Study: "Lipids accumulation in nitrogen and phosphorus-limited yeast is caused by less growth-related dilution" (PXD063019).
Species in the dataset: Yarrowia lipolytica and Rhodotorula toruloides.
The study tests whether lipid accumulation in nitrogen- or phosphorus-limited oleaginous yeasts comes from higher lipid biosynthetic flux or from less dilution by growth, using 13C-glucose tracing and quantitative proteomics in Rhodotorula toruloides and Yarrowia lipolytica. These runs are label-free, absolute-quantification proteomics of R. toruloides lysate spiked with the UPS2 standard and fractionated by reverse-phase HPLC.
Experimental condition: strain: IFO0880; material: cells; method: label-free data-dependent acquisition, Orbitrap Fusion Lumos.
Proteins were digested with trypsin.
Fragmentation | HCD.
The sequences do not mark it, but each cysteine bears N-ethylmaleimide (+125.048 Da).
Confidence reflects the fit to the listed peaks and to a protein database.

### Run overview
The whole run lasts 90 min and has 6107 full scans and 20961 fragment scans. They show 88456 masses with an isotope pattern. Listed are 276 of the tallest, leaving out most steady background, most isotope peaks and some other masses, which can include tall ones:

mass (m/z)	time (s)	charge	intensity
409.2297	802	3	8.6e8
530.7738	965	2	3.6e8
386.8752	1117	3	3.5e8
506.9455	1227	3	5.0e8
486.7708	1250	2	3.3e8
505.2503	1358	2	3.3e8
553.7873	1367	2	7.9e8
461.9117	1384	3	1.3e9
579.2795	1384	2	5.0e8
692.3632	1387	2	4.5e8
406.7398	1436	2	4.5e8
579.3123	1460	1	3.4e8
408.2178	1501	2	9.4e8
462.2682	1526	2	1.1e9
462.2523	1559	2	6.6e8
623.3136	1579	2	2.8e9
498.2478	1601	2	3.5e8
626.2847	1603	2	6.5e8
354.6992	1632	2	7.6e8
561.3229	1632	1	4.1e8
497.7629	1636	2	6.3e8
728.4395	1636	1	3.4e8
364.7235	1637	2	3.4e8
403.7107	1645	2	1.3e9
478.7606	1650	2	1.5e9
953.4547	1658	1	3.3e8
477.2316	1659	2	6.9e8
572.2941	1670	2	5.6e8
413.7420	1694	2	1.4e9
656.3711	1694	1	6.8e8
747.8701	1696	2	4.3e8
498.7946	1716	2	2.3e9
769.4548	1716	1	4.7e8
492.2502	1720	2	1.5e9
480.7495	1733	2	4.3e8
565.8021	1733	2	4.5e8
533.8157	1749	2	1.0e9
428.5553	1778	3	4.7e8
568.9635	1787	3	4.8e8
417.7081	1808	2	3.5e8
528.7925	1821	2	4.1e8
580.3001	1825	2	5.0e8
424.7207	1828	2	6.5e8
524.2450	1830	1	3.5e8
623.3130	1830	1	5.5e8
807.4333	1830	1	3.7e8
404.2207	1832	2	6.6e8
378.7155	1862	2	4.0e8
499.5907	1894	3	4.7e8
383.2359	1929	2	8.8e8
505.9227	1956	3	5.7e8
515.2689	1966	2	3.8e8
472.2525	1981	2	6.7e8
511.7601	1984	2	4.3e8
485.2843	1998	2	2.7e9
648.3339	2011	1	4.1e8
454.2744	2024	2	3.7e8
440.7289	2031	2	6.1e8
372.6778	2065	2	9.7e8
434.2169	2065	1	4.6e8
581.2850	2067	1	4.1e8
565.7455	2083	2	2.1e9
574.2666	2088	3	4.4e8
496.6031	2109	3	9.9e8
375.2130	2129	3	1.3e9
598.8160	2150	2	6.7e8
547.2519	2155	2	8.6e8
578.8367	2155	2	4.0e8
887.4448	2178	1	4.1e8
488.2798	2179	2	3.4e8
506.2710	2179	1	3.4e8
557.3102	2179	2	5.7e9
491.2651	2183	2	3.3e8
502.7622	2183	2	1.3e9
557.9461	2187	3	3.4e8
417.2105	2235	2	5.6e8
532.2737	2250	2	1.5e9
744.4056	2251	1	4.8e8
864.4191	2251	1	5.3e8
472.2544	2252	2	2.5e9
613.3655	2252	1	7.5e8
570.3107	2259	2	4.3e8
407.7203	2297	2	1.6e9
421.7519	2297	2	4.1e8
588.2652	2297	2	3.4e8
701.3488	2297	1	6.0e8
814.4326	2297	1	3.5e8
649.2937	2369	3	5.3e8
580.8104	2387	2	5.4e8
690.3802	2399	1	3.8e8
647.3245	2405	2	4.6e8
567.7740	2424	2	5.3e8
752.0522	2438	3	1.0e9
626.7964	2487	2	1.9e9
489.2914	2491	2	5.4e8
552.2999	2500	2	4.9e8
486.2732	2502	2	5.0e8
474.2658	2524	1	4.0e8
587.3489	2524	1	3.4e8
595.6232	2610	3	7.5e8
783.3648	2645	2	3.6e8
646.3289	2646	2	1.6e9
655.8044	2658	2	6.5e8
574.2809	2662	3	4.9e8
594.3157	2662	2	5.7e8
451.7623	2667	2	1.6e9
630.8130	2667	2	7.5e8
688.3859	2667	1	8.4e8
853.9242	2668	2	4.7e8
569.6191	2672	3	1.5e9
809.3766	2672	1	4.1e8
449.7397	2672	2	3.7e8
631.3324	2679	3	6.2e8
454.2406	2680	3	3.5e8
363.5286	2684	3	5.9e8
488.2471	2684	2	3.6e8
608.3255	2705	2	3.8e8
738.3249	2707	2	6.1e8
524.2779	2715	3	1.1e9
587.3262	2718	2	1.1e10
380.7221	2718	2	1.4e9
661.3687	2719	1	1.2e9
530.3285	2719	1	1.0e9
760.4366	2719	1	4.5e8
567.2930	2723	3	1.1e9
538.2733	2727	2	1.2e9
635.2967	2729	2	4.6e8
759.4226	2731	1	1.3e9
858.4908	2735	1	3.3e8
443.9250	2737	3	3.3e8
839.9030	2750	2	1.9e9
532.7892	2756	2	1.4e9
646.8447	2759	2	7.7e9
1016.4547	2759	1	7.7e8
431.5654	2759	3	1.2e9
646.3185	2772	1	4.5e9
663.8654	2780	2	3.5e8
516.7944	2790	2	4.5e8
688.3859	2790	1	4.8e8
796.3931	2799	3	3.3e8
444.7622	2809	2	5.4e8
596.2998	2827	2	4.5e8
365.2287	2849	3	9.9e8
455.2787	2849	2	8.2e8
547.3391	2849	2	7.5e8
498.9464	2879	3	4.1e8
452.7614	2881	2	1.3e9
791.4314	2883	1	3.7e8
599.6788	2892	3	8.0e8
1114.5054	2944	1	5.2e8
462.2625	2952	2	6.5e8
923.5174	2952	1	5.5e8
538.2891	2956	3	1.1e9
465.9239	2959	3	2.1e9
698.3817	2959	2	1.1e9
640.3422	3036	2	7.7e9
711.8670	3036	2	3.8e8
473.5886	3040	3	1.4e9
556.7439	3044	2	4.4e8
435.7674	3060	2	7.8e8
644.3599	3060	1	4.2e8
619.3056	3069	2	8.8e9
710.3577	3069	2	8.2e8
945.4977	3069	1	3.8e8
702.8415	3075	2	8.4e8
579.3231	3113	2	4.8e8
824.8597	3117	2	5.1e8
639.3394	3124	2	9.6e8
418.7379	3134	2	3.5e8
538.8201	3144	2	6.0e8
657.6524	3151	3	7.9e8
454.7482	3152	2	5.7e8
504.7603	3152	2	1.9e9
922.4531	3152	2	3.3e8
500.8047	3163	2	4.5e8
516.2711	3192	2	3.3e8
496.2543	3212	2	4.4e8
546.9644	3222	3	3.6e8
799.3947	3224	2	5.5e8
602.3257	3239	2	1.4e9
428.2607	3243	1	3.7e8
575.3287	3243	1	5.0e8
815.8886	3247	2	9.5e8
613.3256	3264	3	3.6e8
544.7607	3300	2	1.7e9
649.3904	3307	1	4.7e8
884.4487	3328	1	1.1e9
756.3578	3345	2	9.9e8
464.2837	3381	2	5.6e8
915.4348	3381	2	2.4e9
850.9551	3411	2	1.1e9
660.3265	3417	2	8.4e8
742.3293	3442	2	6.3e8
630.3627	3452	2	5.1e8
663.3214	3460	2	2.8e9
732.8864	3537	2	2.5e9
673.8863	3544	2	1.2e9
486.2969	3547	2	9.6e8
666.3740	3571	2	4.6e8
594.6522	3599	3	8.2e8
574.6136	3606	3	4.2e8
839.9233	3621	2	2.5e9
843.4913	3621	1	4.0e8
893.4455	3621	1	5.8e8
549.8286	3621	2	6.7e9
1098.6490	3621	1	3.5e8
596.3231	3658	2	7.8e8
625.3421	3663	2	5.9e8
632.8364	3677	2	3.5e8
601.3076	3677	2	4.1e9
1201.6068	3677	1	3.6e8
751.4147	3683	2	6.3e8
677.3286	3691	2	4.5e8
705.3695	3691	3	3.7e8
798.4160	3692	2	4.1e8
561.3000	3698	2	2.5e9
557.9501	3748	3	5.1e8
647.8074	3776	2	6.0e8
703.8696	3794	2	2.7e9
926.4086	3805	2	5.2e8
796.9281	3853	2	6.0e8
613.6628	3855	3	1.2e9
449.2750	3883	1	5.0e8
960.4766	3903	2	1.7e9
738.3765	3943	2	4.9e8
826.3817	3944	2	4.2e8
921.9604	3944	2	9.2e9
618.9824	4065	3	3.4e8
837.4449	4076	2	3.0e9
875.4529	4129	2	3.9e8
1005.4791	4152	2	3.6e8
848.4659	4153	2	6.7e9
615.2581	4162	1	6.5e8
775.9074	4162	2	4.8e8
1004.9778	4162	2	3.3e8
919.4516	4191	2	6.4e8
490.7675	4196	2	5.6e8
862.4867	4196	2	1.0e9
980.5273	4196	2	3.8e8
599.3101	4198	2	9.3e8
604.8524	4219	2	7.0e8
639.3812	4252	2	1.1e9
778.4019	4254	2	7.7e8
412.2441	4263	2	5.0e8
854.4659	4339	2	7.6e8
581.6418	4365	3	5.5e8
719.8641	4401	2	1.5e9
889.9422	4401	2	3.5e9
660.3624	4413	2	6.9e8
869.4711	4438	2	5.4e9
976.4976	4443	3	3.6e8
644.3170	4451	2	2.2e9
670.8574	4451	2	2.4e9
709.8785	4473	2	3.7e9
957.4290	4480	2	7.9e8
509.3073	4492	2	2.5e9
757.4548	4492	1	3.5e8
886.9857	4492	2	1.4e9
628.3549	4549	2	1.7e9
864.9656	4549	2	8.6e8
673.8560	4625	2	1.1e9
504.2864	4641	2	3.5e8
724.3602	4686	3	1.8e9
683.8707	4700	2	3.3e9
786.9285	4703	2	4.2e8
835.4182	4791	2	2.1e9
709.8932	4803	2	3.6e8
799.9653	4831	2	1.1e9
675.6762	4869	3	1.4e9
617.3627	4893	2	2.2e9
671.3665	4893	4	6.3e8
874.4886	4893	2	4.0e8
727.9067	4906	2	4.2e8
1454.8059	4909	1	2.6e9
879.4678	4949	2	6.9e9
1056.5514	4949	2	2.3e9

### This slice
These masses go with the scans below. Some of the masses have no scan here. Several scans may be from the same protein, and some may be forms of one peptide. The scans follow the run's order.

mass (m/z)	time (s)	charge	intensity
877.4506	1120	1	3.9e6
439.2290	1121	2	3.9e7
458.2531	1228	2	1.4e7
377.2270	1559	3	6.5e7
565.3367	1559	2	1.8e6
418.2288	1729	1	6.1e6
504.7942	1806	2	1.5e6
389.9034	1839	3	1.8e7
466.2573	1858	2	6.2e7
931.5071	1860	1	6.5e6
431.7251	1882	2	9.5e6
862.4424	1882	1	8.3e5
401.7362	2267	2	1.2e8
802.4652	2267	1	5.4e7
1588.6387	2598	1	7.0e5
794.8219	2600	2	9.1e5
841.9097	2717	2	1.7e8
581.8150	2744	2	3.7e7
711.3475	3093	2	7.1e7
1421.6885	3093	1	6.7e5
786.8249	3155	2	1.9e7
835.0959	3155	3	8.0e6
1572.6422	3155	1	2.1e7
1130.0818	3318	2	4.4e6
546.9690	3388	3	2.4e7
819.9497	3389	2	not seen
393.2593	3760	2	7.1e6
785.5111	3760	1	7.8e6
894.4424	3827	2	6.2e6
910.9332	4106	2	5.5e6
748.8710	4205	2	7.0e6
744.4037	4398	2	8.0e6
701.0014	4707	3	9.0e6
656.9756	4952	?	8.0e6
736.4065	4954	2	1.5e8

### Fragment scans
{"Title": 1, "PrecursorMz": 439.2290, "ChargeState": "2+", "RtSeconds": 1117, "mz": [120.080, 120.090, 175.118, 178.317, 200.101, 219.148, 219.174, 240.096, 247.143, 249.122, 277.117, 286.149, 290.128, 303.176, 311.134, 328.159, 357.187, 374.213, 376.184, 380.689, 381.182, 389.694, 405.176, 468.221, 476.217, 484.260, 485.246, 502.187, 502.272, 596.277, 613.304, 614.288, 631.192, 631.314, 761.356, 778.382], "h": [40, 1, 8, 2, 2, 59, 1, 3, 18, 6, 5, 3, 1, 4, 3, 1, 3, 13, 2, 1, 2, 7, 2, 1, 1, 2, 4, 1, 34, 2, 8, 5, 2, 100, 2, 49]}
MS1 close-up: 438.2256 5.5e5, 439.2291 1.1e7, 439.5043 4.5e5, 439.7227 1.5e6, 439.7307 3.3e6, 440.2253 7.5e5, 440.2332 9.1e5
Peptide candidates:
1. VFEQAQR, 0.99
Protein: RHTO0S18e00298g1_1 (RHTO0S_18e00298g, A0A061BES9)
Fragment ions:
120.08: immonium F
175.12: y1
200.10: int(QA)
219.15: a2
247.14: b2
249.12: int(FE-CO)
277.12: int(FE)
286.15: y2-NH3
303.18: y2
328.16: int(QAQ)
357.19: y3-NH3
374.21: y3
376.18: b3
380.69: y6-H2O^2
381.18: y6-NH3^2
389.69: y6^2
405.18: int(FEQ)
484.26: y4-H2O
485.25: y4-NH3
502.27: y4
613.30: y5-H2O
614.29: y5-NH3
631.31: y5
761.36: y6-NH3
778.38: y6

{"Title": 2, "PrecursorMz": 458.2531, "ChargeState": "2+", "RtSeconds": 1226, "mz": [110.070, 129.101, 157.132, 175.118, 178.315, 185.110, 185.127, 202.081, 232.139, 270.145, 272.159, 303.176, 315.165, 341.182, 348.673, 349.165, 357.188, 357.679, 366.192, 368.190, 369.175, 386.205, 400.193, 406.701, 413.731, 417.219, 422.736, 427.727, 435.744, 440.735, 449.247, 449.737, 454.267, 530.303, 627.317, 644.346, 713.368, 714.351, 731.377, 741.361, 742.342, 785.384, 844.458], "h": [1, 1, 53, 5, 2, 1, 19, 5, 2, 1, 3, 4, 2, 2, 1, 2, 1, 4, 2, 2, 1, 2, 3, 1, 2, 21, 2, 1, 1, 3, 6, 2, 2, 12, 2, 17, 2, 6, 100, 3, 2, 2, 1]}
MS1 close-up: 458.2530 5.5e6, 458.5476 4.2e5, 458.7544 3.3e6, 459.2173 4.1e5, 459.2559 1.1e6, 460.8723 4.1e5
Peptide candidates:
1. ALSNINQR, 0.99
Protein: 26S proteasome regulatory subunit RPN2 (FGENESH: predicted gene_3.233, A0A0K3CFE6)
Fragment ions:
157.13: a2
175.12: y1
185.13: b2
202.08: int(SN)
272.16: b3
303.18: y2
315.17: int(LSN)
357.19: y6-H2O^2
357.68: y6-NH3^2
366.19: y6^2
368.19: b4-H2O
369.18: b4-NH3
386.21: b4
400.19: y3-NH3
413.73: y7-H2O^2
417.22: y3
422.74: y7^2
449.25: prec-H2O^2
449.74: prec-NH3^2
530.30: y4
627.32: y5-NH3
644.35: y5
713.37: y6-H2O
714.35: y6-NH3
731.38: y6
844.46: y7

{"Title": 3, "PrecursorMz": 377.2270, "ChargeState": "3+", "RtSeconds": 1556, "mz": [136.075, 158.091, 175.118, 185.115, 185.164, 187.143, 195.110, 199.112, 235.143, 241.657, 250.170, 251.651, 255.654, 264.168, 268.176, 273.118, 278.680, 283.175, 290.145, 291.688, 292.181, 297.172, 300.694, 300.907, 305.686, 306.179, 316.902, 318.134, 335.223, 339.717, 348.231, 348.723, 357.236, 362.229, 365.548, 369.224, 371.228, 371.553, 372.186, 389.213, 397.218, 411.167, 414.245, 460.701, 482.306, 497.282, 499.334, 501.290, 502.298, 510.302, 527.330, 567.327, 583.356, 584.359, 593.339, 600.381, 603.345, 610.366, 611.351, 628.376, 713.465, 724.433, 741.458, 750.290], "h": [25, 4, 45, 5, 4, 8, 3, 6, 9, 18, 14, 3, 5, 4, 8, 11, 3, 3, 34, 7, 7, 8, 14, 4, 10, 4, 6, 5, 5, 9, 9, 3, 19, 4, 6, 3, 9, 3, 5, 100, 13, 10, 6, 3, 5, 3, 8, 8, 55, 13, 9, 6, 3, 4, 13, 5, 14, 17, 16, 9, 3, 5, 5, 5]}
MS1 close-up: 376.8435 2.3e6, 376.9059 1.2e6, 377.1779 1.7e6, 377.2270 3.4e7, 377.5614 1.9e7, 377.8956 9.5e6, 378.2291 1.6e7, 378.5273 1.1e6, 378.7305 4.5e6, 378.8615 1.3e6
Peptide candidates:
1. KRELTLVDR, 0.99
Protein: Replication protein A subunit (FGENESH: predicted gene_7.290, A0A0K3CE99)
Fragment ions:
158.09: y1-NH3
175.12: y1
195.11: y3^2
199.11: b3-NH3^2
251.65: y4^2
255.65: b4-NH3^2
264.17: b4^2
268.18: b2-NH3
273.12: y2-NH3
290.15: y2
305.69: b5-H2O^2
306.18: b5-NH3^2
362.23: b6-H2O^2
371.23: b6^2
371.55: prec-NH3^3
372.19: y3-NH3
389.21: y3
397.22: b3-NH3
414.25: b3
499.33: a4
501.29: y8^2
502.30: y4
510.30: b4-NH3
527.33: b4
600.38: a5
603.35: y5
610.37: b5-H2O
611.35: b5-NH3
628.38: b5
713.47: a6
724.43: b6-NH3
741.46: b6

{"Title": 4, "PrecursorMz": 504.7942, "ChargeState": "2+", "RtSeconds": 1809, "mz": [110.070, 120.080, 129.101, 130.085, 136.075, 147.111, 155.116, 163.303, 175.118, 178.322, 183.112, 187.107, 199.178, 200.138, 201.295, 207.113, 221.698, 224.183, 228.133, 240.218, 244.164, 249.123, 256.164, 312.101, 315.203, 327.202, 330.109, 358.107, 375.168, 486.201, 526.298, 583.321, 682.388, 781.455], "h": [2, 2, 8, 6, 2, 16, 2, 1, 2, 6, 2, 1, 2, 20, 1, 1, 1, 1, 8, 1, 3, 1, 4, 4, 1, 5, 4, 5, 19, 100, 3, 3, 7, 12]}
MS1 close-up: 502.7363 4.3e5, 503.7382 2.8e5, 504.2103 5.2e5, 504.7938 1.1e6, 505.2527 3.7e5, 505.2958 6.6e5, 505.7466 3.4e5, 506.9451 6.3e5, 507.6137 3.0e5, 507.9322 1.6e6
Peptide candidates: no confident match

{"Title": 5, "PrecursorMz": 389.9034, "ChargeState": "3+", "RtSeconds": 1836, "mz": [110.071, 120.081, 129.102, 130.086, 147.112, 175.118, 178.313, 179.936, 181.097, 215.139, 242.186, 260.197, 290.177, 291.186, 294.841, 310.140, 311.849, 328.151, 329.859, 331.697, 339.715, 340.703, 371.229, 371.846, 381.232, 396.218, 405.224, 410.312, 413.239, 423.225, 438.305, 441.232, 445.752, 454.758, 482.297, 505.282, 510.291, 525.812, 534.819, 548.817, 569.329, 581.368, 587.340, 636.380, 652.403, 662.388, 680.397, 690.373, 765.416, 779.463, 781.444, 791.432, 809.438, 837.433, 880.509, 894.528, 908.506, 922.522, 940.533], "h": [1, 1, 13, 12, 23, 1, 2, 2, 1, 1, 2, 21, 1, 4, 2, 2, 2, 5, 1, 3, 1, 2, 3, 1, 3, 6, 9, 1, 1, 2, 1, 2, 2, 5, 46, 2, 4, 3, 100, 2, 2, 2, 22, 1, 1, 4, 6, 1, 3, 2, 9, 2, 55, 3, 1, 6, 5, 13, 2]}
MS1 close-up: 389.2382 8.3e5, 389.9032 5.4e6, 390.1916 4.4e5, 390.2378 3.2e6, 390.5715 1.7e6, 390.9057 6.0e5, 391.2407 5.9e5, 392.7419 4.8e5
Peptide candidates:
1. VAPVAELDLLK, 0.50
Protein: Cytochrome b-c1 complex subunit 2, mitochondrial (QCR2, Q6C2E3, Yarrowia lipolytica), if the peptide is right
Fragment ions:
129.10: y1-H2O
130.09: y1-NH3
147.11: y1
242.19: y2-H2O
260.20: y2
413.24: int(VAEL)
510.29: int(PVAEL)
525.81: y10-H2O^2
534.82: y10^2
652.40: a7
662.39: b7-H2O
680.40: b7
880.51: a9
908.51: b9

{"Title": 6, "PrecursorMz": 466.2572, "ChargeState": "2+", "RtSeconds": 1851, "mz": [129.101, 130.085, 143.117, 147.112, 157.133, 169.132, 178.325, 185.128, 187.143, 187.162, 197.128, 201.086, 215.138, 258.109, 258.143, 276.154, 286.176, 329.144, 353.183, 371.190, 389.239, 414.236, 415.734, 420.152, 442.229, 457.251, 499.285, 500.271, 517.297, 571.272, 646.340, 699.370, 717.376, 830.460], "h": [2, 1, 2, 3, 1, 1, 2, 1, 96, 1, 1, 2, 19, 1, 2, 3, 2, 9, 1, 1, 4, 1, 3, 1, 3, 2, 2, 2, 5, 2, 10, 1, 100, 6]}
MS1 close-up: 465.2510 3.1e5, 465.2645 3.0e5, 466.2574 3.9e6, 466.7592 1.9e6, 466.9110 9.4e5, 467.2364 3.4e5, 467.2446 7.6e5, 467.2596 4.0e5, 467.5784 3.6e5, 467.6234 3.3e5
Peptide candidates:
1. TLAEQIEK, 0.99
Protein: Replication protein A subunit (FGENESH: predicted gene_7.290, A0A0K3CE99)
Fragment ions:
129.10: y1-H2O
130.09: y1-NH3
147.11: y1
157.13: int(LA-CO)
185.13: int(LA)
187.14: a2
197.13: b2-H2O
201.09: int(AE)
215.14: b2
258.11: int(EQ)
258.14: y2-H2O
276.15: y2
286.18: b3
329.14: int(AEQ)
353.18: int(EQI-H2O)
371.19: int(EQI)
389.24: y3
415.73: y7^2
442.23: int(LAEQ)
457.25: prec-H2O^2
499.29: y4-H2O
500.27: y4-NH3
517.30: y4
646.34: y5
699.37: y6-H2O
717.38: y6
830.46: y7

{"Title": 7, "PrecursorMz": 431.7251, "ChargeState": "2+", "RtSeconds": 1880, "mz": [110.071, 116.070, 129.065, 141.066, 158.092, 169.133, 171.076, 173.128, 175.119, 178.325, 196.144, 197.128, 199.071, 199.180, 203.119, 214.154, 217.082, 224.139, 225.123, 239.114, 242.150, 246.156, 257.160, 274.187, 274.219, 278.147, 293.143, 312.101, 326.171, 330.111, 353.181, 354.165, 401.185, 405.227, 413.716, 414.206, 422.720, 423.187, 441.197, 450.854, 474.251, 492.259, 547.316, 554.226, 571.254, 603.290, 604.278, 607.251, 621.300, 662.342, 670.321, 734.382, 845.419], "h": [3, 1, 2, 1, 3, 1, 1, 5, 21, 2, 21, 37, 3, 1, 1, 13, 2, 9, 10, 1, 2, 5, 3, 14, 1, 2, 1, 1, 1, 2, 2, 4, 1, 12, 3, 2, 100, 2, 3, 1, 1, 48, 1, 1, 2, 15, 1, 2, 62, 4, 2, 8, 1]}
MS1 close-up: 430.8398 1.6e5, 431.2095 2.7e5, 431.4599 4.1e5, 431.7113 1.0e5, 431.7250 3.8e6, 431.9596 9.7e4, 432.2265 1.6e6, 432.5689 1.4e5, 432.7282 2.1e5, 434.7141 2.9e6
Peptide candidates:
1. QLESMVR, 0.99
Protein: DNA replication licensing factor MCM6 (FGENESH: predicted gene_8.313, A0A0K3CIX4)
Fragment ions:
158.09: y1-NH3
175.12: y1
199.07: int(ES-H2O)
214.15: a2
217.08: int(ES)
224.14: b2-H2O
225.12: b2-NH3
242.15: b2
257.16: y2-NH3
274.19: y2
353.18: b3-H2O
354.17: b3-NH3
405.23: y3
422.72: prec-H2O^2
441.20: b4-NH3
474.25: y4-H2O
492.26: y4
571.25: b5-H2O
603.29: y5-H2O
604.28: y5-NH3
621.30: y5
670.32: b6-H2O
734.38: y6

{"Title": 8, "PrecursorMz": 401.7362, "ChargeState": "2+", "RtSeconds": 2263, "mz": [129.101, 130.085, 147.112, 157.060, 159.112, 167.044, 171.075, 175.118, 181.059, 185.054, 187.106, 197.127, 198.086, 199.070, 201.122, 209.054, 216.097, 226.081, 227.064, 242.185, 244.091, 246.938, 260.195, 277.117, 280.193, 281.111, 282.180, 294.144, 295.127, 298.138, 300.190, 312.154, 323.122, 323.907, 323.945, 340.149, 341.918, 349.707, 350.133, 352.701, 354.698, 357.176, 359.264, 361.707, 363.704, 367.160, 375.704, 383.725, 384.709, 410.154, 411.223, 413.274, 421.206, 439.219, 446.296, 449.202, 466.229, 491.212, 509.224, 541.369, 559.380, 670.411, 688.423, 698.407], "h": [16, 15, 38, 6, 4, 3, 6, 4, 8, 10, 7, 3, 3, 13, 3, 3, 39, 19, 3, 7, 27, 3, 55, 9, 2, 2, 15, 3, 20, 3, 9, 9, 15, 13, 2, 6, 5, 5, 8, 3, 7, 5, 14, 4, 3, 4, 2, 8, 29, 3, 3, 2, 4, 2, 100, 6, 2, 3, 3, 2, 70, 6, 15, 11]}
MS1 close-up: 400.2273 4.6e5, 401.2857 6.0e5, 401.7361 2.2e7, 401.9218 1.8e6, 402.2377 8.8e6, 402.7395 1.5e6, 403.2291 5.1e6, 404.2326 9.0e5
Peptide candidates:
1. NEISVLK, 0.99
Protein: RHTO0S18e00298g1_1 (RHTO0S_18e00298g, A0A061BES9)
Fragment ions:
129.10: y1-H2O
130.09: y1-NH3
147.11: y1
159.11: int(SV-CO)
187.11: int(SV)
201.12: int(IS)
216.10: a2
226.08: b2-H2O
227.06: b2-NH3
242.19: y2-H2O
244.09: b2
260.20: y2
280.19: y5^2
282.18: int(ISV-H2O)
300.19: int(ISV)
340.15: b3-NH3
357.18: b3
359.26: y3
413.27: int(ISVL)
446.30: y4
541.37: y5-H2O
559.38: y5
670.41: y6-H2O
688.42: y6

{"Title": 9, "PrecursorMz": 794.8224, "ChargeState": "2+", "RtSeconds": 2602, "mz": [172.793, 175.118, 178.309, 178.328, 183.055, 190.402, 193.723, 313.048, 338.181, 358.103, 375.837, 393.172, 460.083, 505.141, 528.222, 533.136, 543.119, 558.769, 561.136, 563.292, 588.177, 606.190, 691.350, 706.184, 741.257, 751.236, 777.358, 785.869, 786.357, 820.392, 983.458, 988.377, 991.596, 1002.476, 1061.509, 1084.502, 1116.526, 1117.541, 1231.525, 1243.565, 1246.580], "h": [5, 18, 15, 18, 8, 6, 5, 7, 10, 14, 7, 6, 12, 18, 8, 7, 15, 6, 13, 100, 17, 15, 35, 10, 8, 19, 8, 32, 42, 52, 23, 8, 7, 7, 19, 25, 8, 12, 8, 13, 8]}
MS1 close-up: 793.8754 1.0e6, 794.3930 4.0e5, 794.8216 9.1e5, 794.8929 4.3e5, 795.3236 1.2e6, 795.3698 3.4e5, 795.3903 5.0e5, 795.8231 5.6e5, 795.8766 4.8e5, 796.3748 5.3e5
Peptide candidates:
1. CEM[Oxidation]TYEQPQYR, 0.99
Protein: Replication protein A subunit (FGENESH: predicted gene_7.290, A0A0K3CE99)
Fragment ions:
175.12: y1
338.18: y2
358.10: b2
505.14: b3
563.29: y4
588.18: b4-H2O
606.19: b4
691.35: y5
751.24: b5-H2O
820.39: y6
983.46: y7
1084.50: y8

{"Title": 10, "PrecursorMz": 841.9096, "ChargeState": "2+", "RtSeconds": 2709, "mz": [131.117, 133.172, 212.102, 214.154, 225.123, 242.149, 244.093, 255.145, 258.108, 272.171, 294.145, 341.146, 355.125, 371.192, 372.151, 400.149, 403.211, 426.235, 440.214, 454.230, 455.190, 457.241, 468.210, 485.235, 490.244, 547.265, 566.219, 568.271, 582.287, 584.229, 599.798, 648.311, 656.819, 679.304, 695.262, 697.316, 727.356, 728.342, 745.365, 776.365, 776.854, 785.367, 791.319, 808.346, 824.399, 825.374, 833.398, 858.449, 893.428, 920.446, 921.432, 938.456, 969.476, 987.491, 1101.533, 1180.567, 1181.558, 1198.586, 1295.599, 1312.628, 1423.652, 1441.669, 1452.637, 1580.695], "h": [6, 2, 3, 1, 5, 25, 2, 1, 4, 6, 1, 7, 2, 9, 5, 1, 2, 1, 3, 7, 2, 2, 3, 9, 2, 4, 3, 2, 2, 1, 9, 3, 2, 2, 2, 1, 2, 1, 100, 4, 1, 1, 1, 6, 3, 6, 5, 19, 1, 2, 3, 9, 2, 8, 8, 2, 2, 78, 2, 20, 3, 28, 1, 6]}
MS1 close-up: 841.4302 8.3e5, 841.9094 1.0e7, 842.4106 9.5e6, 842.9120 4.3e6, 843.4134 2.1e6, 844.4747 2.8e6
Peptide candidates:
1. IQENPNEIPTGSMPR, 0.99
Protein: DNA replication licensing factor MCM6 (FGENESH: predicted gene_8.313, A0A0K3CIX4)
Fragment ions:
212.10: int(NP)
214.15: a2
225.12: b2-NH3
242.15: b2
244.09: int(EN)
255.15: y2-NH3
258.11: int(QE)
272.17: y2
341.15: int(ENP)
371.19: b3
372.15: int(QEN)
403.21: y3
454.23: int(PNEI)
455.19: int(ENPN)
457.24: a4
468.21: b4-NH3
485.24: b4
490.24: y4
547.27: y5
582.29: b5
599.80: y11^2
648.31: y6
656.82: y12^2
679.30: b6-NH3
727.36: y7-H2O
728.34: y7-NH3
745.37: y7
776.37: y14-H2O^2
776.85: y14-NH3^2
785.37: y14^2
808.35: b7-NH3
825.37: b7
833.40: prec-NH3^2
858.45: y8
920.45: b8-H2O
921.43: b8-NH3
938.46: b8
969.48: y9-H2O
987.49: y9
1101.53: y10
1180.57: y11-H2O
1181.56: y11-NH3
1198.59: y11
1295.60: y12-NH3
1312.63: y12
1423.65: y13-H2O
1441.67: y13

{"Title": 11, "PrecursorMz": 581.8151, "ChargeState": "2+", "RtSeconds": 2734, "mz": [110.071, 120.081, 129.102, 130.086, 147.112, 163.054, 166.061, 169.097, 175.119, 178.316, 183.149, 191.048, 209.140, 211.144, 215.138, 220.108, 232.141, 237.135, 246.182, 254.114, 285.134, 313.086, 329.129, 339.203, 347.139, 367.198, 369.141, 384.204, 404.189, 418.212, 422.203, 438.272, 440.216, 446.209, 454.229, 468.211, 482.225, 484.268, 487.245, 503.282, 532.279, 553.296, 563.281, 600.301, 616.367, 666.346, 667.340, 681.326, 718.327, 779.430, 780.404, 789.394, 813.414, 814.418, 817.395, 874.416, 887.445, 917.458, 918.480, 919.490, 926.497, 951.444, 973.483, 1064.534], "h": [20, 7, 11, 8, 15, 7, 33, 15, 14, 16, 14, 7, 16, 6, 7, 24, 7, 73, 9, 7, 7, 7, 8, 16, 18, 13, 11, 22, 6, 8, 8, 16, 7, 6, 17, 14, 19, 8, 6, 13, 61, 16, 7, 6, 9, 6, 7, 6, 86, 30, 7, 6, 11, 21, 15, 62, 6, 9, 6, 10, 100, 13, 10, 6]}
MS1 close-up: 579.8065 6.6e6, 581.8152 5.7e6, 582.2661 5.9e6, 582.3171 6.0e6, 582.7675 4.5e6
Peptide candidates:
1. VHFYIEQVK, 0.99
Protein: DNA replication licensing factor MCM6 (FGENESH: predicted gene_8.313, A0A0K3CIX4)
Fragment ions:
110.07: immonium H
120.08: immonium F
129.10: y1-H2O
130.09: y1-NH3
147.11: y1
209.14: a2
237.14: b2
246.18: y2
384.20: b3
503.28: y4
532.28: y8^2
616.37: y5
779.43: y6
789.39: b6
917.46: b7
926.50: y7

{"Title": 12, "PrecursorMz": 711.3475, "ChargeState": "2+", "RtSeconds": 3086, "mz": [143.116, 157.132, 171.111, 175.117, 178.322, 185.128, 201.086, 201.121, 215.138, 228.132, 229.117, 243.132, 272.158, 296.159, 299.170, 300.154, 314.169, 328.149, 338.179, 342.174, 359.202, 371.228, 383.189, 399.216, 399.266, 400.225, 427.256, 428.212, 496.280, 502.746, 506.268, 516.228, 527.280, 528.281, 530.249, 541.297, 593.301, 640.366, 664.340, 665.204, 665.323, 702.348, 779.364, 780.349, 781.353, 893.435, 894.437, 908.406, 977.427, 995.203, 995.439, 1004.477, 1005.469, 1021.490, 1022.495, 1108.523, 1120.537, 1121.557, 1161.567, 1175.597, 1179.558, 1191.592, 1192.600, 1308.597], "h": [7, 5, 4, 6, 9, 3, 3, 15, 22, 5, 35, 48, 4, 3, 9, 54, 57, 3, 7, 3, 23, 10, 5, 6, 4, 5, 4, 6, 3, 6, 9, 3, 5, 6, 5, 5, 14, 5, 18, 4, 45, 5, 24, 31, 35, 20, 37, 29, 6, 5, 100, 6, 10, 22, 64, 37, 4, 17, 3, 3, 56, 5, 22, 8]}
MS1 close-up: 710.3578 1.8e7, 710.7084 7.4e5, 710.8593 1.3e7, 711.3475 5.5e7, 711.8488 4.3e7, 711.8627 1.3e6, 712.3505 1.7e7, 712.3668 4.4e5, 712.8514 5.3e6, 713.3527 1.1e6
Peptide candidates:
1. IEALSEDASFPSR, 0.99
Protein: 26S proteasome regulatory subunit RPN2 (FGENESH: predicted gene_3.233, A0A0K3CFE6)
Fragment ions:
157.13: int(AL-CO)
175.12: y1
185.13: int(AL)
201.09: int(EA)
201.12: int(LS)
215.14: a2
243.13: b2
272.16: int(ALS)
296.16: b3-H2O
314.17: b3
342.17: y3-NH3
359.20: y3
427.26: b4
506.27: y4
593.30: y5
664.34: y6
779.36: y7
908.41: y8
977.43: y9-H2O
995.44: y9
1108.52: y10
1179.56: y11
1308.60: y12
Likely interfering peptide: VEAVQIDPTEYR, 2+, precursor 710.36. Ions: b2 229.12, b3 300.15, y2 338.18, b5 527.28, b6 640.37, y5 665.32, y6 780.35, y7 893.44, y8 1021.49, y10 1191.59

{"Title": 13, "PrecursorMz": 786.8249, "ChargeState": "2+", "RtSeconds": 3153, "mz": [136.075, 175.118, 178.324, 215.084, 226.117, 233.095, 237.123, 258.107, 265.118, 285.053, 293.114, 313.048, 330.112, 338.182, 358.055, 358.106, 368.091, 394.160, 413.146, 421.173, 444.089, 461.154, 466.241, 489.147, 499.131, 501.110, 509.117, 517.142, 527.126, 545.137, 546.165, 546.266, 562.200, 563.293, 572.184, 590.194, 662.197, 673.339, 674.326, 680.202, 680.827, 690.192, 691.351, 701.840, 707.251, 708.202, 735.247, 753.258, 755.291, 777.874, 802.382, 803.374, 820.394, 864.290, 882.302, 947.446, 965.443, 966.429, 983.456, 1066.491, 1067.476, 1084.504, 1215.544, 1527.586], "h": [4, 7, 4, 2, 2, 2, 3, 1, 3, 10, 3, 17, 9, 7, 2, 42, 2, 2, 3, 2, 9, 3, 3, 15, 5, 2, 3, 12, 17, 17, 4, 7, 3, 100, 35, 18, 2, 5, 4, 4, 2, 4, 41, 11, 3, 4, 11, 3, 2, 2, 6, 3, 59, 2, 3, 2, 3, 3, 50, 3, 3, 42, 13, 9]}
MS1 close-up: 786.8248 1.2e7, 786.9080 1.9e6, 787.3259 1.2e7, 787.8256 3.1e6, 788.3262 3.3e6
Compared with scan 9, this peptide measures about 16.00 Da lighter. Shared peaks include that scan's b2, y1, y2, y4, y5, y6, y7 and y8. Shifted by that mass: that scan's b3 to 489.15, b4 to 590.19.
Peptide candidates:
1. CEMTYEQPQYR, 0.99
Protein: Replication protein A subunit (FGENESH: predicted gene_7.290, A0A0K3CE99)
Fragment ions:
136.08: immonium Y
175.12: y1
215.08: int(MT-H2O)
226.12: int(QP)
233.10: int(MT)
237.12: int(TY-CO)
258.11: int(EQ)
265.12: int(TY)
293.11: int(YE)
330.11: a2
338.18: y2
358.11: b2
394.16: int(TYE)
421.17: int(YEQ)
461.15: a3
466.24: y3
489.15: b3
546.27: y4-NH3
562.20: a4
563.29: y4
572.18: b4-H2O
590.19: b4
674.33: y5-NH3
691.35: y5
735.25: b5-H2O
753.26: b5
802.38: y6-H2O
803.37: y6-NH3
820.39: y6
864.29: b6-H2O
882.30: b6
965.44: y7-H2O
966.43: y7-NH3
983.46: y7
1066.49: y8-H2O
1067.48: y8-NH3
1084.50: y8
1215.54: y9

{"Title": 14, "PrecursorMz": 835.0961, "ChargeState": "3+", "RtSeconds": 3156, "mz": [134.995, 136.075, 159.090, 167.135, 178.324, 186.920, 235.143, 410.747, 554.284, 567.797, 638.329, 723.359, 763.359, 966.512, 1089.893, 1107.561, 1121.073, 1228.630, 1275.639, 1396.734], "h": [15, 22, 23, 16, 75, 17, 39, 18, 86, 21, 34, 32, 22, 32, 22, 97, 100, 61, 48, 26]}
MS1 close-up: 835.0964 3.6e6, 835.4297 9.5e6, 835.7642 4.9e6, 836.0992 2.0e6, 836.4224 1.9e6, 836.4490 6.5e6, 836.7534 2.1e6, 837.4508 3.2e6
Peptide candidates:
1. YVPVRPVN[Deamidated]SGSAPAPSSLSSVTSSR, 0.50
Protein: 26S proteasome regulatory subunit RPN2 (FGENESH: predicted gene_3.233, A0A0K3CFE6), if the peptide is right
Fragment ions:
136.08: immonium Y
235.14: a2
554.28: y11^2
638.33: y13^2
723.36: y7
1107.56: y11
1121.07: y23^2
1228.63: b12
1275.64: y13

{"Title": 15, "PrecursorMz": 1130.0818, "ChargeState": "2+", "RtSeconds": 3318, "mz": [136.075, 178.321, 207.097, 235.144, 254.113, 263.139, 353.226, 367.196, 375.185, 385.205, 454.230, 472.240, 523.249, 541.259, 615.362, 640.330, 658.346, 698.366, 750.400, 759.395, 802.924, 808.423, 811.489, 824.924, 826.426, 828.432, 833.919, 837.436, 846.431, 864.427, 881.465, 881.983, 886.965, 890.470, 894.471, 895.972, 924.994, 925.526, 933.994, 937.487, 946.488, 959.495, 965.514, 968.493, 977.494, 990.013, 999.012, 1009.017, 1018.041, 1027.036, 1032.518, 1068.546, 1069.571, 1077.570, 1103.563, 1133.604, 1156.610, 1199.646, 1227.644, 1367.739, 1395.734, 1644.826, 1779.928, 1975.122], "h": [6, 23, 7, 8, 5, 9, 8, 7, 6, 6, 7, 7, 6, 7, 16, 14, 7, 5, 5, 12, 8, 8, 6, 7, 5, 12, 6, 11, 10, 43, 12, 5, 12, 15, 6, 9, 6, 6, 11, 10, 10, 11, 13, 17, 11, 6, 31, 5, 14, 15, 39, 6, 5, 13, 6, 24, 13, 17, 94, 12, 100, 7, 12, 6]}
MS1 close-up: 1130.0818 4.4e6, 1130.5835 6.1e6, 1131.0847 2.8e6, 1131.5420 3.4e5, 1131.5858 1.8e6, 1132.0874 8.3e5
Peptide candidates:
1. YVPVRPVNSGSAPAPSSLSSVTS, 0.99
Protein: 26S proteasome regulatory subunit RPN2 (FGENESH: predicted gene_3.233, A0A0K3CFE6)
Fragment ions:
136.08: immonium Y
207.10: y2
235.14: a2
263.14: b2
353.23: int(PVR)
375.19: y4-H2O
385.21: int(PSSL)
472.24: int(PSSLS)
615.36: b5
698.37: b14^2
811.49: b7
824.92: b17-H2O^2
833.92: b17^2
846.43: y9-H2O
864.43: y9
881.47: b18-H2O^2
890.47: b18^2
924.99: b19-H2O^2
925.53: b8
933.99: b19^2
968.49: b20-H2O^2
977.49: b20^2
990.01: y21-H2O^2
999.01: y21^2
1018.04: b21-H2O^2
1027.04: b21^2
1032.52: y11
1068.55: b22-H2O^2
1069.57: b10
1077.57: b22^2
1103.56: y12
1156.61: b11
1199.65: a12
1227.64: b12
1367.74: a14
1395.73: b14
1644.83: y18
1779.93: b18

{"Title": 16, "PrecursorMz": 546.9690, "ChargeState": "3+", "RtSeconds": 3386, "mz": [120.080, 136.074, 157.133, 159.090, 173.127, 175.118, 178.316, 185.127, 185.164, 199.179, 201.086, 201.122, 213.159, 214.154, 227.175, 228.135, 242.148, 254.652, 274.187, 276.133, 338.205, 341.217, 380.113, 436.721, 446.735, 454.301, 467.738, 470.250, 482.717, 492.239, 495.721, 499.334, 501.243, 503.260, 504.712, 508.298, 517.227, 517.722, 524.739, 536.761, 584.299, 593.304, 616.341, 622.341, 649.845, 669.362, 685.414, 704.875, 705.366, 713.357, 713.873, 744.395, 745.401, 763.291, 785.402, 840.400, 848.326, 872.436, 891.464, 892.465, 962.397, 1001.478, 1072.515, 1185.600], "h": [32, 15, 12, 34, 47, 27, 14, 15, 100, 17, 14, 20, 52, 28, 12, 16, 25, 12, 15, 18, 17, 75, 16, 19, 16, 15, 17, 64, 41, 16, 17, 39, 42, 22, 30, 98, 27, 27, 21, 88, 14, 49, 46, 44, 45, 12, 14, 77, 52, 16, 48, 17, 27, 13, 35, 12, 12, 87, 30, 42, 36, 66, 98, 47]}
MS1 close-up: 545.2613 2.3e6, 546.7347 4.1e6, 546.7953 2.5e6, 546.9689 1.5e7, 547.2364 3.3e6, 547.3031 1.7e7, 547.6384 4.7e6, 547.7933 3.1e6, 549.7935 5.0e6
Peptide candidates:
1. IVQLLAESYNPHVR, 0.99
Protein: 26S proteasome regulatory subunit RPN2 (FGENESH: predicted gene_3.233, A0A0K3CFE6)
Fragment ions:
136.07: immonium Y
157.13: int(LA-CO)
175.12: y1
185.13: int(LA)
185.16: a2
199.18: int(LL-CO)
201.09: int(AE)
213.16: b2
214.15: int(QL-CO)
227.18: int(LL)
228.14: int(VQ)
242.15: int(QL)
254.65: y4^2
274.19: y2
341.22: b3
436.72: y7^2
454.30: b4
492.24: y8-H2O^2
501.24: y8^2
508.30: y4
536.76: y9^2
584.30: y10-H2O^2
593.30: y10^2
622.34: y5
649.85: y11^2
704.88: y12-H2O^2
705.37: y12-NH3^2
713.87: y12^2
785.40: y6
872.44: y7
1001.48: y8
1072.52: y9
1185.60: y10
Likely interfering peptide: SLFQLQAER, 2+, precursor 546.29. Ions: b2 201.12, y4 503.26, y5 616.34, y6 744.40, y7 891.46

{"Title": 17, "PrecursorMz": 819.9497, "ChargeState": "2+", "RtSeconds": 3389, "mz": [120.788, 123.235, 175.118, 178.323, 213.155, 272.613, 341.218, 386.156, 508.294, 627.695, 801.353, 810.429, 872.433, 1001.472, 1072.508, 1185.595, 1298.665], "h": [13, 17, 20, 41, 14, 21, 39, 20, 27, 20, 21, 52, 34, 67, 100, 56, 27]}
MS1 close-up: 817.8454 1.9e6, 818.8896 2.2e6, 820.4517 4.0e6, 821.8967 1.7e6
The same neutral mass as scan 16, in a different charge state and at about the same time. Recurring here: that scan's b3, y1, y4, y7, y8, y9 and y10.
Peptide candidates:
1. IVQLLAESYNPHVR, 0.99
Protein: 26S proteasome regulatory subunit RPN2 (FGENESH: predicted gene_3.233, A0A0K3CFE6)
Fragment ions:
175.12: y1
341.22: b3
508.29: y4
872.43: y7
1001.47: y8
1072.51: y9
1185.60: y10
1298.67: y11

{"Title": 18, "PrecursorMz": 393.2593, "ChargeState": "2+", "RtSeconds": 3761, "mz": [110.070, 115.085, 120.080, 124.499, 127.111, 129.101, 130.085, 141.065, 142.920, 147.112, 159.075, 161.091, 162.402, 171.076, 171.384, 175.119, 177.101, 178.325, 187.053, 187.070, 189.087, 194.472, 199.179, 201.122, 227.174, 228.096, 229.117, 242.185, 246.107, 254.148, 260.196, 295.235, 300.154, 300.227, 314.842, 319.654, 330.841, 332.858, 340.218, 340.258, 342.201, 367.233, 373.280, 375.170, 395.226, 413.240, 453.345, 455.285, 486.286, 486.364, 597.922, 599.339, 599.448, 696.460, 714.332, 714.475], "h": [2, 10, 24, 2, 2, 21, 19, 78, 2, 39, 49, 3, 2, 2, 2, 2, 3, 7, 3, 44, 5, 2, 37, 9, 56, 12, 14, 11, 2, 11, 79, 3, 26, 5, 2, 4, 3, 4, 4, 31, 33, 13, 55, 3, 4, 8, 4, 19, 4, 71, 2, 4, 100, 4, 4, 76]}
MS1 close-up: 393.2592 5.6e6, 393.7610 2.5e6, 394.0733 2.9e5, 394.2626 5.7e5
Peptide candidates:
1. ADLLILK, 0.99
Protein: 26S proteasome regulatory subunit RPN2 (FGENESH: predicted gene_3.233, A0A0K3CFE6)
Fragment ions:
129.10: y1-H2O
130.09: y1-NH3
147.11: y1
159.08: a2
187.07: b2
199.18: int(LL-CO)
201.12: int(DL-CO)
227.17: int(LL)
229.12: int(DL)
242.19: y2-H2O
260.20: y2
300.15: b3
300.23: y5^2
340.26: int(LLI)
342.20: int(DLL)
373.28: y3
395.23: b4-H2O
413.24: b4
453.35: int(LLIL)
455.29: int(DLLI)
486.36: y4
599.45: y5
696.46: y6-H2O
714.48: y6

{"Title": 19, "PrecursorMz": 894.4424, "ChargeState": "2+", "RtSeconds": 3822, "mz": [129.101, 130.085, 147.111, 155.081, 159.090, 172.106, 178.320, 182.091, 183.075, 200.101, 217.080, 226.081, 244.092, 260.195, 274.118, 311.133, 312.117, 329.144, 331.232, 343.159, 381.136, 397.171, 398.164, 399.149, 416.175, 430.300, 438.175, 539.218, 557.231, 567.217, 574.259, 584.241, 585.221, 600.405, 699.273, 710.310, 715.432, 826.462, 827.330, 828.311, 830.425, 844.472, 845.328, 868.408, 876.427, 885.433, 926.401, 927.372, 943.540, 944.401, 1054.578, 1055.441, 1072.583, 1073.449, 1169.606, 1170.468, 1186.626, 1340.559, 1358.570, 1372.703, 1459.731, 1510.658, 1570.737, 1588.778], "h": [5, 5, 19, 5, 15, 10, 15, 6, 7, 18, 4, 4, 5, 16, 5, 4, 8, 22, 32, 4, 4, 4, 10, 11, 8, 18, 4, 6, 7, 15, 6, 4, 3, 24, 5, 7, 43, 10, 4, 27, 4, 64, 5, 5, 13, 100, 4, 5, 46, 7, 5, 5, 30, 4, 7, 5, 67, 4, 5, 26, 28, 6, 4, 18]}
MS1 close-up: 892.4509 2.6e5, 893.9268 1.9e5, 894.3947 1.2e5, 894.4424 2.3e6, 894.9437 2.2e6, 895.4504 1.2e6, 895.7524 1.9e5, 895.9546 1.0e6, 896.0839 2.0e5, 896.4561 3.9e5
Peptide candidates:
1. QAESWNEVEN[Deamidated]GIVAIK, 0.99
Protein: Replication protein A subunit (FGENESH: predicted gene_7.290, A0A0K3CE99)
Fragment ions:
129.10: y1-H2O
130.09: y1-NH3
147.11: y1
159.09: immonium W
172.11: a2
182.09: b2-H2O
183.08: b2-NH3
200.10: b2
217.08: int(ES)
226.08: int(NE-H2O)
244.09: int(NE)
260.20: y2
274.12: int(SW)
311.13: b3-H2O
312.12: b3-NH3
329.14: b3
331.23: y3
343.16: int(NEV)
398.16: b4-H2O
399.15: b4-NH3
416.18: b4
430.30: y4
584.24: b5-H2O
600.41: y6
699.27: b6-NH3
715.43: y7
826.46: y8-H2O
827.33: b7-H2O
828.31: b7-NH3
844.47: y8
885.43: prec-H2O^2
926.40: b8-H2O
927.37: b8-NH3
943.54: y9
944.40: b8
1054.58: y10-H2O
1055.44: b9-H2O
1072.58: y10
1073.45: b9
1169.61: y11-NH3
1170.47: b10-H2O
1186.63: y11
1340.56: b12-H2O
1358.57: b12
1372.70: y12
1459.73: y13
1588.78: y14

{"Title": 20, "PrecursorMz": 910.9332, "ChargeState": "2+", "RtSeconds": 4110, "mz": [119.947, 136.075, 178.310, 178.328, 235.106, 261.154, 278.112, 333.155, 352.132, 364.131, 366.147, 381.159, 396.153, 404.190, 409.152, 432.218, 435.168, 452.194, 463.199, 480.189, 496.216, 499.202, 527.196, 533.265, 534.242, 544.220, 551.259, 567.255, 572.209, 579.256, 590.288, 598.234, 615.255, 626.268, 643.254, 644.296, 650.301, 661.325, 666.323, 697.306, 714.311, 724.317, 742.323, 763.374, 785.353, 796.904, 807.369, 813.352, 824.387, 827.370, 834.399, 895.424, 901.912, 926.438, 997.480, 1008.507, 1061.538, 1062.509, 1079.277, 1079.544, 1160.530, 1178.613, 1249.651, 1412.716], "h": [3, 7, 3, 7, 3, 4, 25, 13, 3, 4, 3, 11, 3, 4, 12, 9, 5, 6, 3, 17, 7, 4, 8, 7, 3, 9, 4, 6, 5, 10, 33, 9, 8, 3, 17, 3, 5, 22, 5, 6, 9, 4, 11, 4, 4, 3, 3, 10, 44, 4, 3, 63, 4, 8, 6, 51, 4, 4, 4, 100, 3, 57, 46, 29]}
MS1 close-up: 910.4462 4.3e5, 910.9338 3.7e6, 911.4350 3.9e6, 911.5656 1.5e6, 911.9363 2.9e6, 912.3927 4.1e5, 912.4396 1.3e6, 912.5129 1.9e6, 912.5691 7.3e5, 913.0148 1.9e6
Peptide candidates:
1. YGGMYAVALAYAGTGNNK, 0.99
Protein: 26S proteasome regulatory subunit RPN2 (FGENESH: predicted gene_3.233, A0A0K3CFE6)
Fragment ions:
136.08: immonium Y
235.11: int(YA)
261.15: y2
278.11: b3
352.13: int(GMY)
366.15: int(MYA)
381.16: a4
409.15: b4
432.22: y4
533.27: y5
544.22: a5
572.21: b5
590.29: y6
615.26: a6
643.25: b6
644.30: y7-NH3
661.33: y7
724.32: b7-H2O
742.32: b7
763.37: y15-H2O^2
807.37: y8-NH3
813.35: b8
824.39: y8
895.42: y9
926.44: b9
997.48: b10
1008.51: y10
1061.54: y11-H2O
1062.51: y11-NH3
1079.54: y11
1160.53: b11
1178.61: y12
1249.65: y13
1412.72: y14

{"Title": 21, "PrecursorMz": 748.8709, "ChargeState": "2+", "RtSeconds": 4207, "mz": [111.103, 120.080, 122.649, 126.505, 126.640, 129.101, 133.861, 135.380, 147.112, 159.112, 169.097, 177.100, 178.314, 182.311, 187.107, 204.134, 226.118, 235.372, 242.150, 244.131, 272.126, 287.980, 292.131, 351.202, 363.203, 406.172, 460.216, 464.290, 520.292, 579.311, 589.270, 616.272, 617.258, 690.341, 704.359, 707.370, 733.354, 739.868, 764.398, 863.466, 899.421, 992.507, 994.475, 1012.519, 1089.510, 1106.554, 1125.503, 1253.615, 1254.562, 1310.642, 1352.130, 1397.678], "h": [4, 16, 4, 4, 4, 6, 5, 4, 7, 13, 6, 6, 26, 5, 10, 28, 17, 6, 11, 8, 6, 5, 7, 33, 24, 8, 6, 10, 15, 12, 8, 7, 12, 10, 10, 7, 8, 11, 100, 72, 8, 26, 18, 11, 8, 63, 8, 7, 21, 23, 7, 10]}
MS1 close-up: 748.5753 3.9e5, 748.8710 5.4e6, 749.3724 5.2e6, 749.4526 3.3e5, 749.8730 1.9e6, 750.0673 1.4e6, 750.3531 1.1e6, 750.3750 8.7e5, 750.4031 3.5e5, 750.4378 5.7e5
Peptide candidates:
1. VSGFNEVGQDLFGK, 0.99
Protein: Replication protein A subunit (FGENESH: predicted gene_7.290, A0A0K3CE99)
Fragment ions:
120.08: immonium F
129.10: y1-H2O
147.11: y1
159.11: a2
169.10: b2-H2O
187.11: b2
204.13: y2
226.12: b3-H2O
244.13: b3
292.13: int(SGF)
351.20: y3
406.17: int(SGFN)
464.29: y4
579.31: y5
616.27: b6-H2O
617.26: b6-NH3
690.34: y6-NH3
707.37: y6
733.35: b7
739.87: prec-H2O^2
764.40: y7
863.47: y8
992.51: y9
1089.51: y10-NH3
1106.55: y10
1253.62: y11
1310.64: y12
1397.68: y13

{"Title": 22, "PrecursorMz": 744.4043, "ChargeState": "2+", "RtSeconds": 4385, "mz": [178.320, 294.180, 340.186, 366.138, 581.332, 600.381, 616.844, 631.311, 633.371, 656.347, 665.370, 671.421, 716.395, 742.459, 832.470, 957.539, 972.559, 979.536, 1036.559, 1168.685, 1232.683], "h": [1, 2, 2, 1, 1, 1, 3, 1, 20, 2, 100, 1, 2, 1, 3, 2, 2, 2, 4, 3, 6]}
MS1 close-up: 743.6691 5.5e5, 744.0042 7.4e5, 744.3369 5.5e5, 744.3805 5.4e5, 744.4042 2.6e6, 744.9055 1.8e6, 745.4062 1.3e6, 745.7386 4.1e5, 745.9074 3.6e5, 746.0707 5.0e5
Peptide candidates:
1. SAPPVGFGGGILLM[Oxidation]R, 0.90
Protein: 26S proteasome regulatory subunit RPN2 (FGENESH: predicted gene_3.233, A0A0K3CFE6)
Fragment ions:
294.18: int(PPV)
616.84: y12^2
633.37: y13-CH4SO^2
665.37: y13^2
832.47: y8
972.56: y10-CH4SO
979.54: y9
1036.56: y10
1168.69: y12-CH4SO
1232.68: y12

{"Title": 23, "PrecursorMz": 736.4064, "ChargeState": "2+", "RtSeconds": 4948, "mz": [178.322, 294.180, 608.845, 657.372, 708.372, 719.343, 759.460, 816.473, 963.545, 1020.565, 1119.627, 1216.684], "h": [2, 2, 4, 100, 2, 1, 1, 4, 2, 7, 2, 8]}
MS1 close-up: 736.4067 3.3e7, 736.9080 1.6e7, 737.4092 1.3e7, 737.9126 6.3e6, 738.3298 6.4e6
Compared with scan 22, the neutral mass is about 16.00 Da lighter. Shifted by that mass, divided by the ion's charge: scan 22's y8 to 816.47, y9 to 963.55, y10 to 1020.57, y12 to 1216.68, y12^2 to 608.85.
Peptide candidates:
1. SAPPVGFGGGILLMR, 0.99
Protein: 26S proteasome regulatory subunit RPN2 (FGENESH: predicted gene_3.233, A0A0K3CFE6)
Fragment ions:
294.18: int(PPV)
608.85: y12^2
657.37: y13^2
816.47: y8
963.55: y9
1020.57: y10
1119.63: y11
1216.68: y12

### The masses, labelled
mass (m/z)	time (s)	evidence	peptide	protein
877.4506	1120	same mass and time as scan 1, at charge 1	VFEQAQR	RHTO0S18e00298g1_1 (A0A061BES9)
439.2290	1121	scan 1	VFEQAQR	RHTO0S18e00298g1_1 (A0A061BES9)
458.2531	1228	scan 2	ALSNINQR	26S proteasome regulatory subunit RPN2 (A0A0K3CFE6)
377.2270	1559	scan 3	KRELTLVDR	Replication protein A subunit (A0A0K3CE99)
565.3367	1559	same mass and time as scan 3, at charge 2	KRELTLVDR	Replication protein A subunit (A0A0K3CE99)
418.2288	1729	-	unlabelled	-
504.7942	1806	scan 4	unlabelled	-
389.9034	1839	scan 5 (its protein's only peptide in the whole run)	VAPVAELDLLK (only a guess)	QCR2, if the peptide is right (rests on one peptide)
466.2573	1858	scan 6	TLAEQIEK	Replication protein A subunit (A0A0K3CE99)
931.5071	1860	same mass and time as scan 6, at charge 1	TLAEQIEK	Replication protein A subunit (A0A0K3CE99)
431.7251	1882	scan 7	QLESMVR	DNA replication licensing factor MCM6 (A0A0K3CIX4)
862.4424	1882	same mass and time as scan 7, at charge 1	QLESMVR	DNA replication licensing factor MCM6 (A0A0K3CIX4)
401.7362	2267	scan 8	NEISVLK	RHTO0S18e00298g1_1 (A0A061BES9)
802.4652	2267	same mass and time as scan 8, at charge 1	NEISVLK	RHTO0S18e00298g1_1 (A0A061BES9)
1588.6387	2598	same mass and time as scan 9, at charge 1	CEM[Oxidation]TYEQPQYR	Replication protein A subunit (A0A0K3CE99)
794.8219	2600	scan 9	CEM[Oxidation]TYEQPQYR	Replication protein A subunit (A0A0K3CE99)
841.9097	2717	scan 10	IQENPNEIPTGSMPR	DNA replication licensing factor MCM6 (A0A0K3CIX4)
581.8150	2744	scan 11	VHFYIEQVK	DNA replication licensing factor MCM6 (A0A0K3CIX4)
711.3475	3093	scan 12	IEALSEDASFPSR	26S proteasome regulatory subunit RPN2 (A0A0K3CFE6)
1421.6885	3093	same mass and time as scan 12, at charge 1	IEALSEDASFPSR	26S proteasome regulatory subunit RPN2 (A0A0K3CFE6)
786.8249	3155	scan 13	CEMTYEQPQYR	Replication protein A subunit (A0A0K3CE99)
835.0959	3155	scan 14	YVPVRPVN[Deamidated]SGSAPAPSSLSSVTSSR (uncertain)	26S proteasome regulatory subunit RPN2 (A0A0K3CFE6), if the peptide is right
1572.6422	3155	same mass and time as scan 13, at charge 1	CEMTYEQPQYR	Replication protein A subunit (A0A0K3CE99)
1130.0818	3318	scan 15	YVPVRPVNSGSAPAPSSLSSVTS	26S proteasome regulatory subunit RPN2 (A0A0K3CFE6)
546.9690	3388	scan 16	IVQLLAESYNPHVR	26S proteasome regulatory subunit RPN2 (A0A0K3CFE6)
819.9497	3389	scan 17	IVQLLAESYNPHVR	26S proteasome regulatory subunit RPN2 (A0A0K3CFE6)
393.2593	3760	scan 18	ADLLILK	26S proteasome regulatory subunit RPN2 (A0A0K3CFE6)
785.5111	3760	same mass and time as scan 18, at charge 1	ADLLILK	26S proteasome regulatory subunit RPN2 (A0A0K3CFE6)
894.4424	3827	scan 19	QAESWNEVEN[Deamidated]GIVAIK	Replication protein A subunit (A0A0K3CE99)
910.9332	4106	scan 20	YGGMYAVALAYAGTGNNK	26S proteasome regulatory subunit RPN2 (A0A0K3CFE6)
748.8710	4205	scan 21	VSGFNEVGQDLFGK	Replication protein A subunit (A0A0K3CE99)
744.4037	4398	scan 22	SAPPVGFGGGILLM[Oxidation]R	26S proteasome regulatory subunit RPN2 (A0A0K3CFE6)
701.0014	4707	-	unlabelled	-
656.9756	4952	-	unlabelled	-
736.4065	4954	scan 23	SAPPVGFGGGILLMR	26S proteasome regulatory subunit RPN2 (A0A0K3CFE6)

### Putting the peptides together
- Scans 1 and 8: 2 peptides of RHTO0S18e00298g1_1 (RHTO0S_18e00298g, A0A061BES9). These scans cover residues 54-60 and 340-346 of its 366 residues.
- Scans 2, 12, 15, 16, 17, 18, 20, 22 and 23: 7 peptides of 26S proteasome regulatory subunit RPN2 (FGENESH: predicted gene_3.233, A0A0K3CFE6). These scans cover residues 23-30, 45-57, 348-354, 586-603, 642-655, 930-952 and 955-969 of its 1035 residues. Scan 14 may belong here too.
- Scans 3, 6, 9, 13, 19 and 21: 5 peptides of Replication protein A subunit (FGENESH: predicted gene_7.290, A0A0K3CE99). These scans cover residues 346-354, 367-382, 510-520, 536-549 and 612-619 of its 620 residues.
- Scans 7, 10 and 11: 3 peptides of DNA replication licensing factor MCM6 (FGENESH: predicted gene_8.313, A0A0K3CIX4). These scans cover residues 106-114, 308-322 and 730-736 of its 939 residues.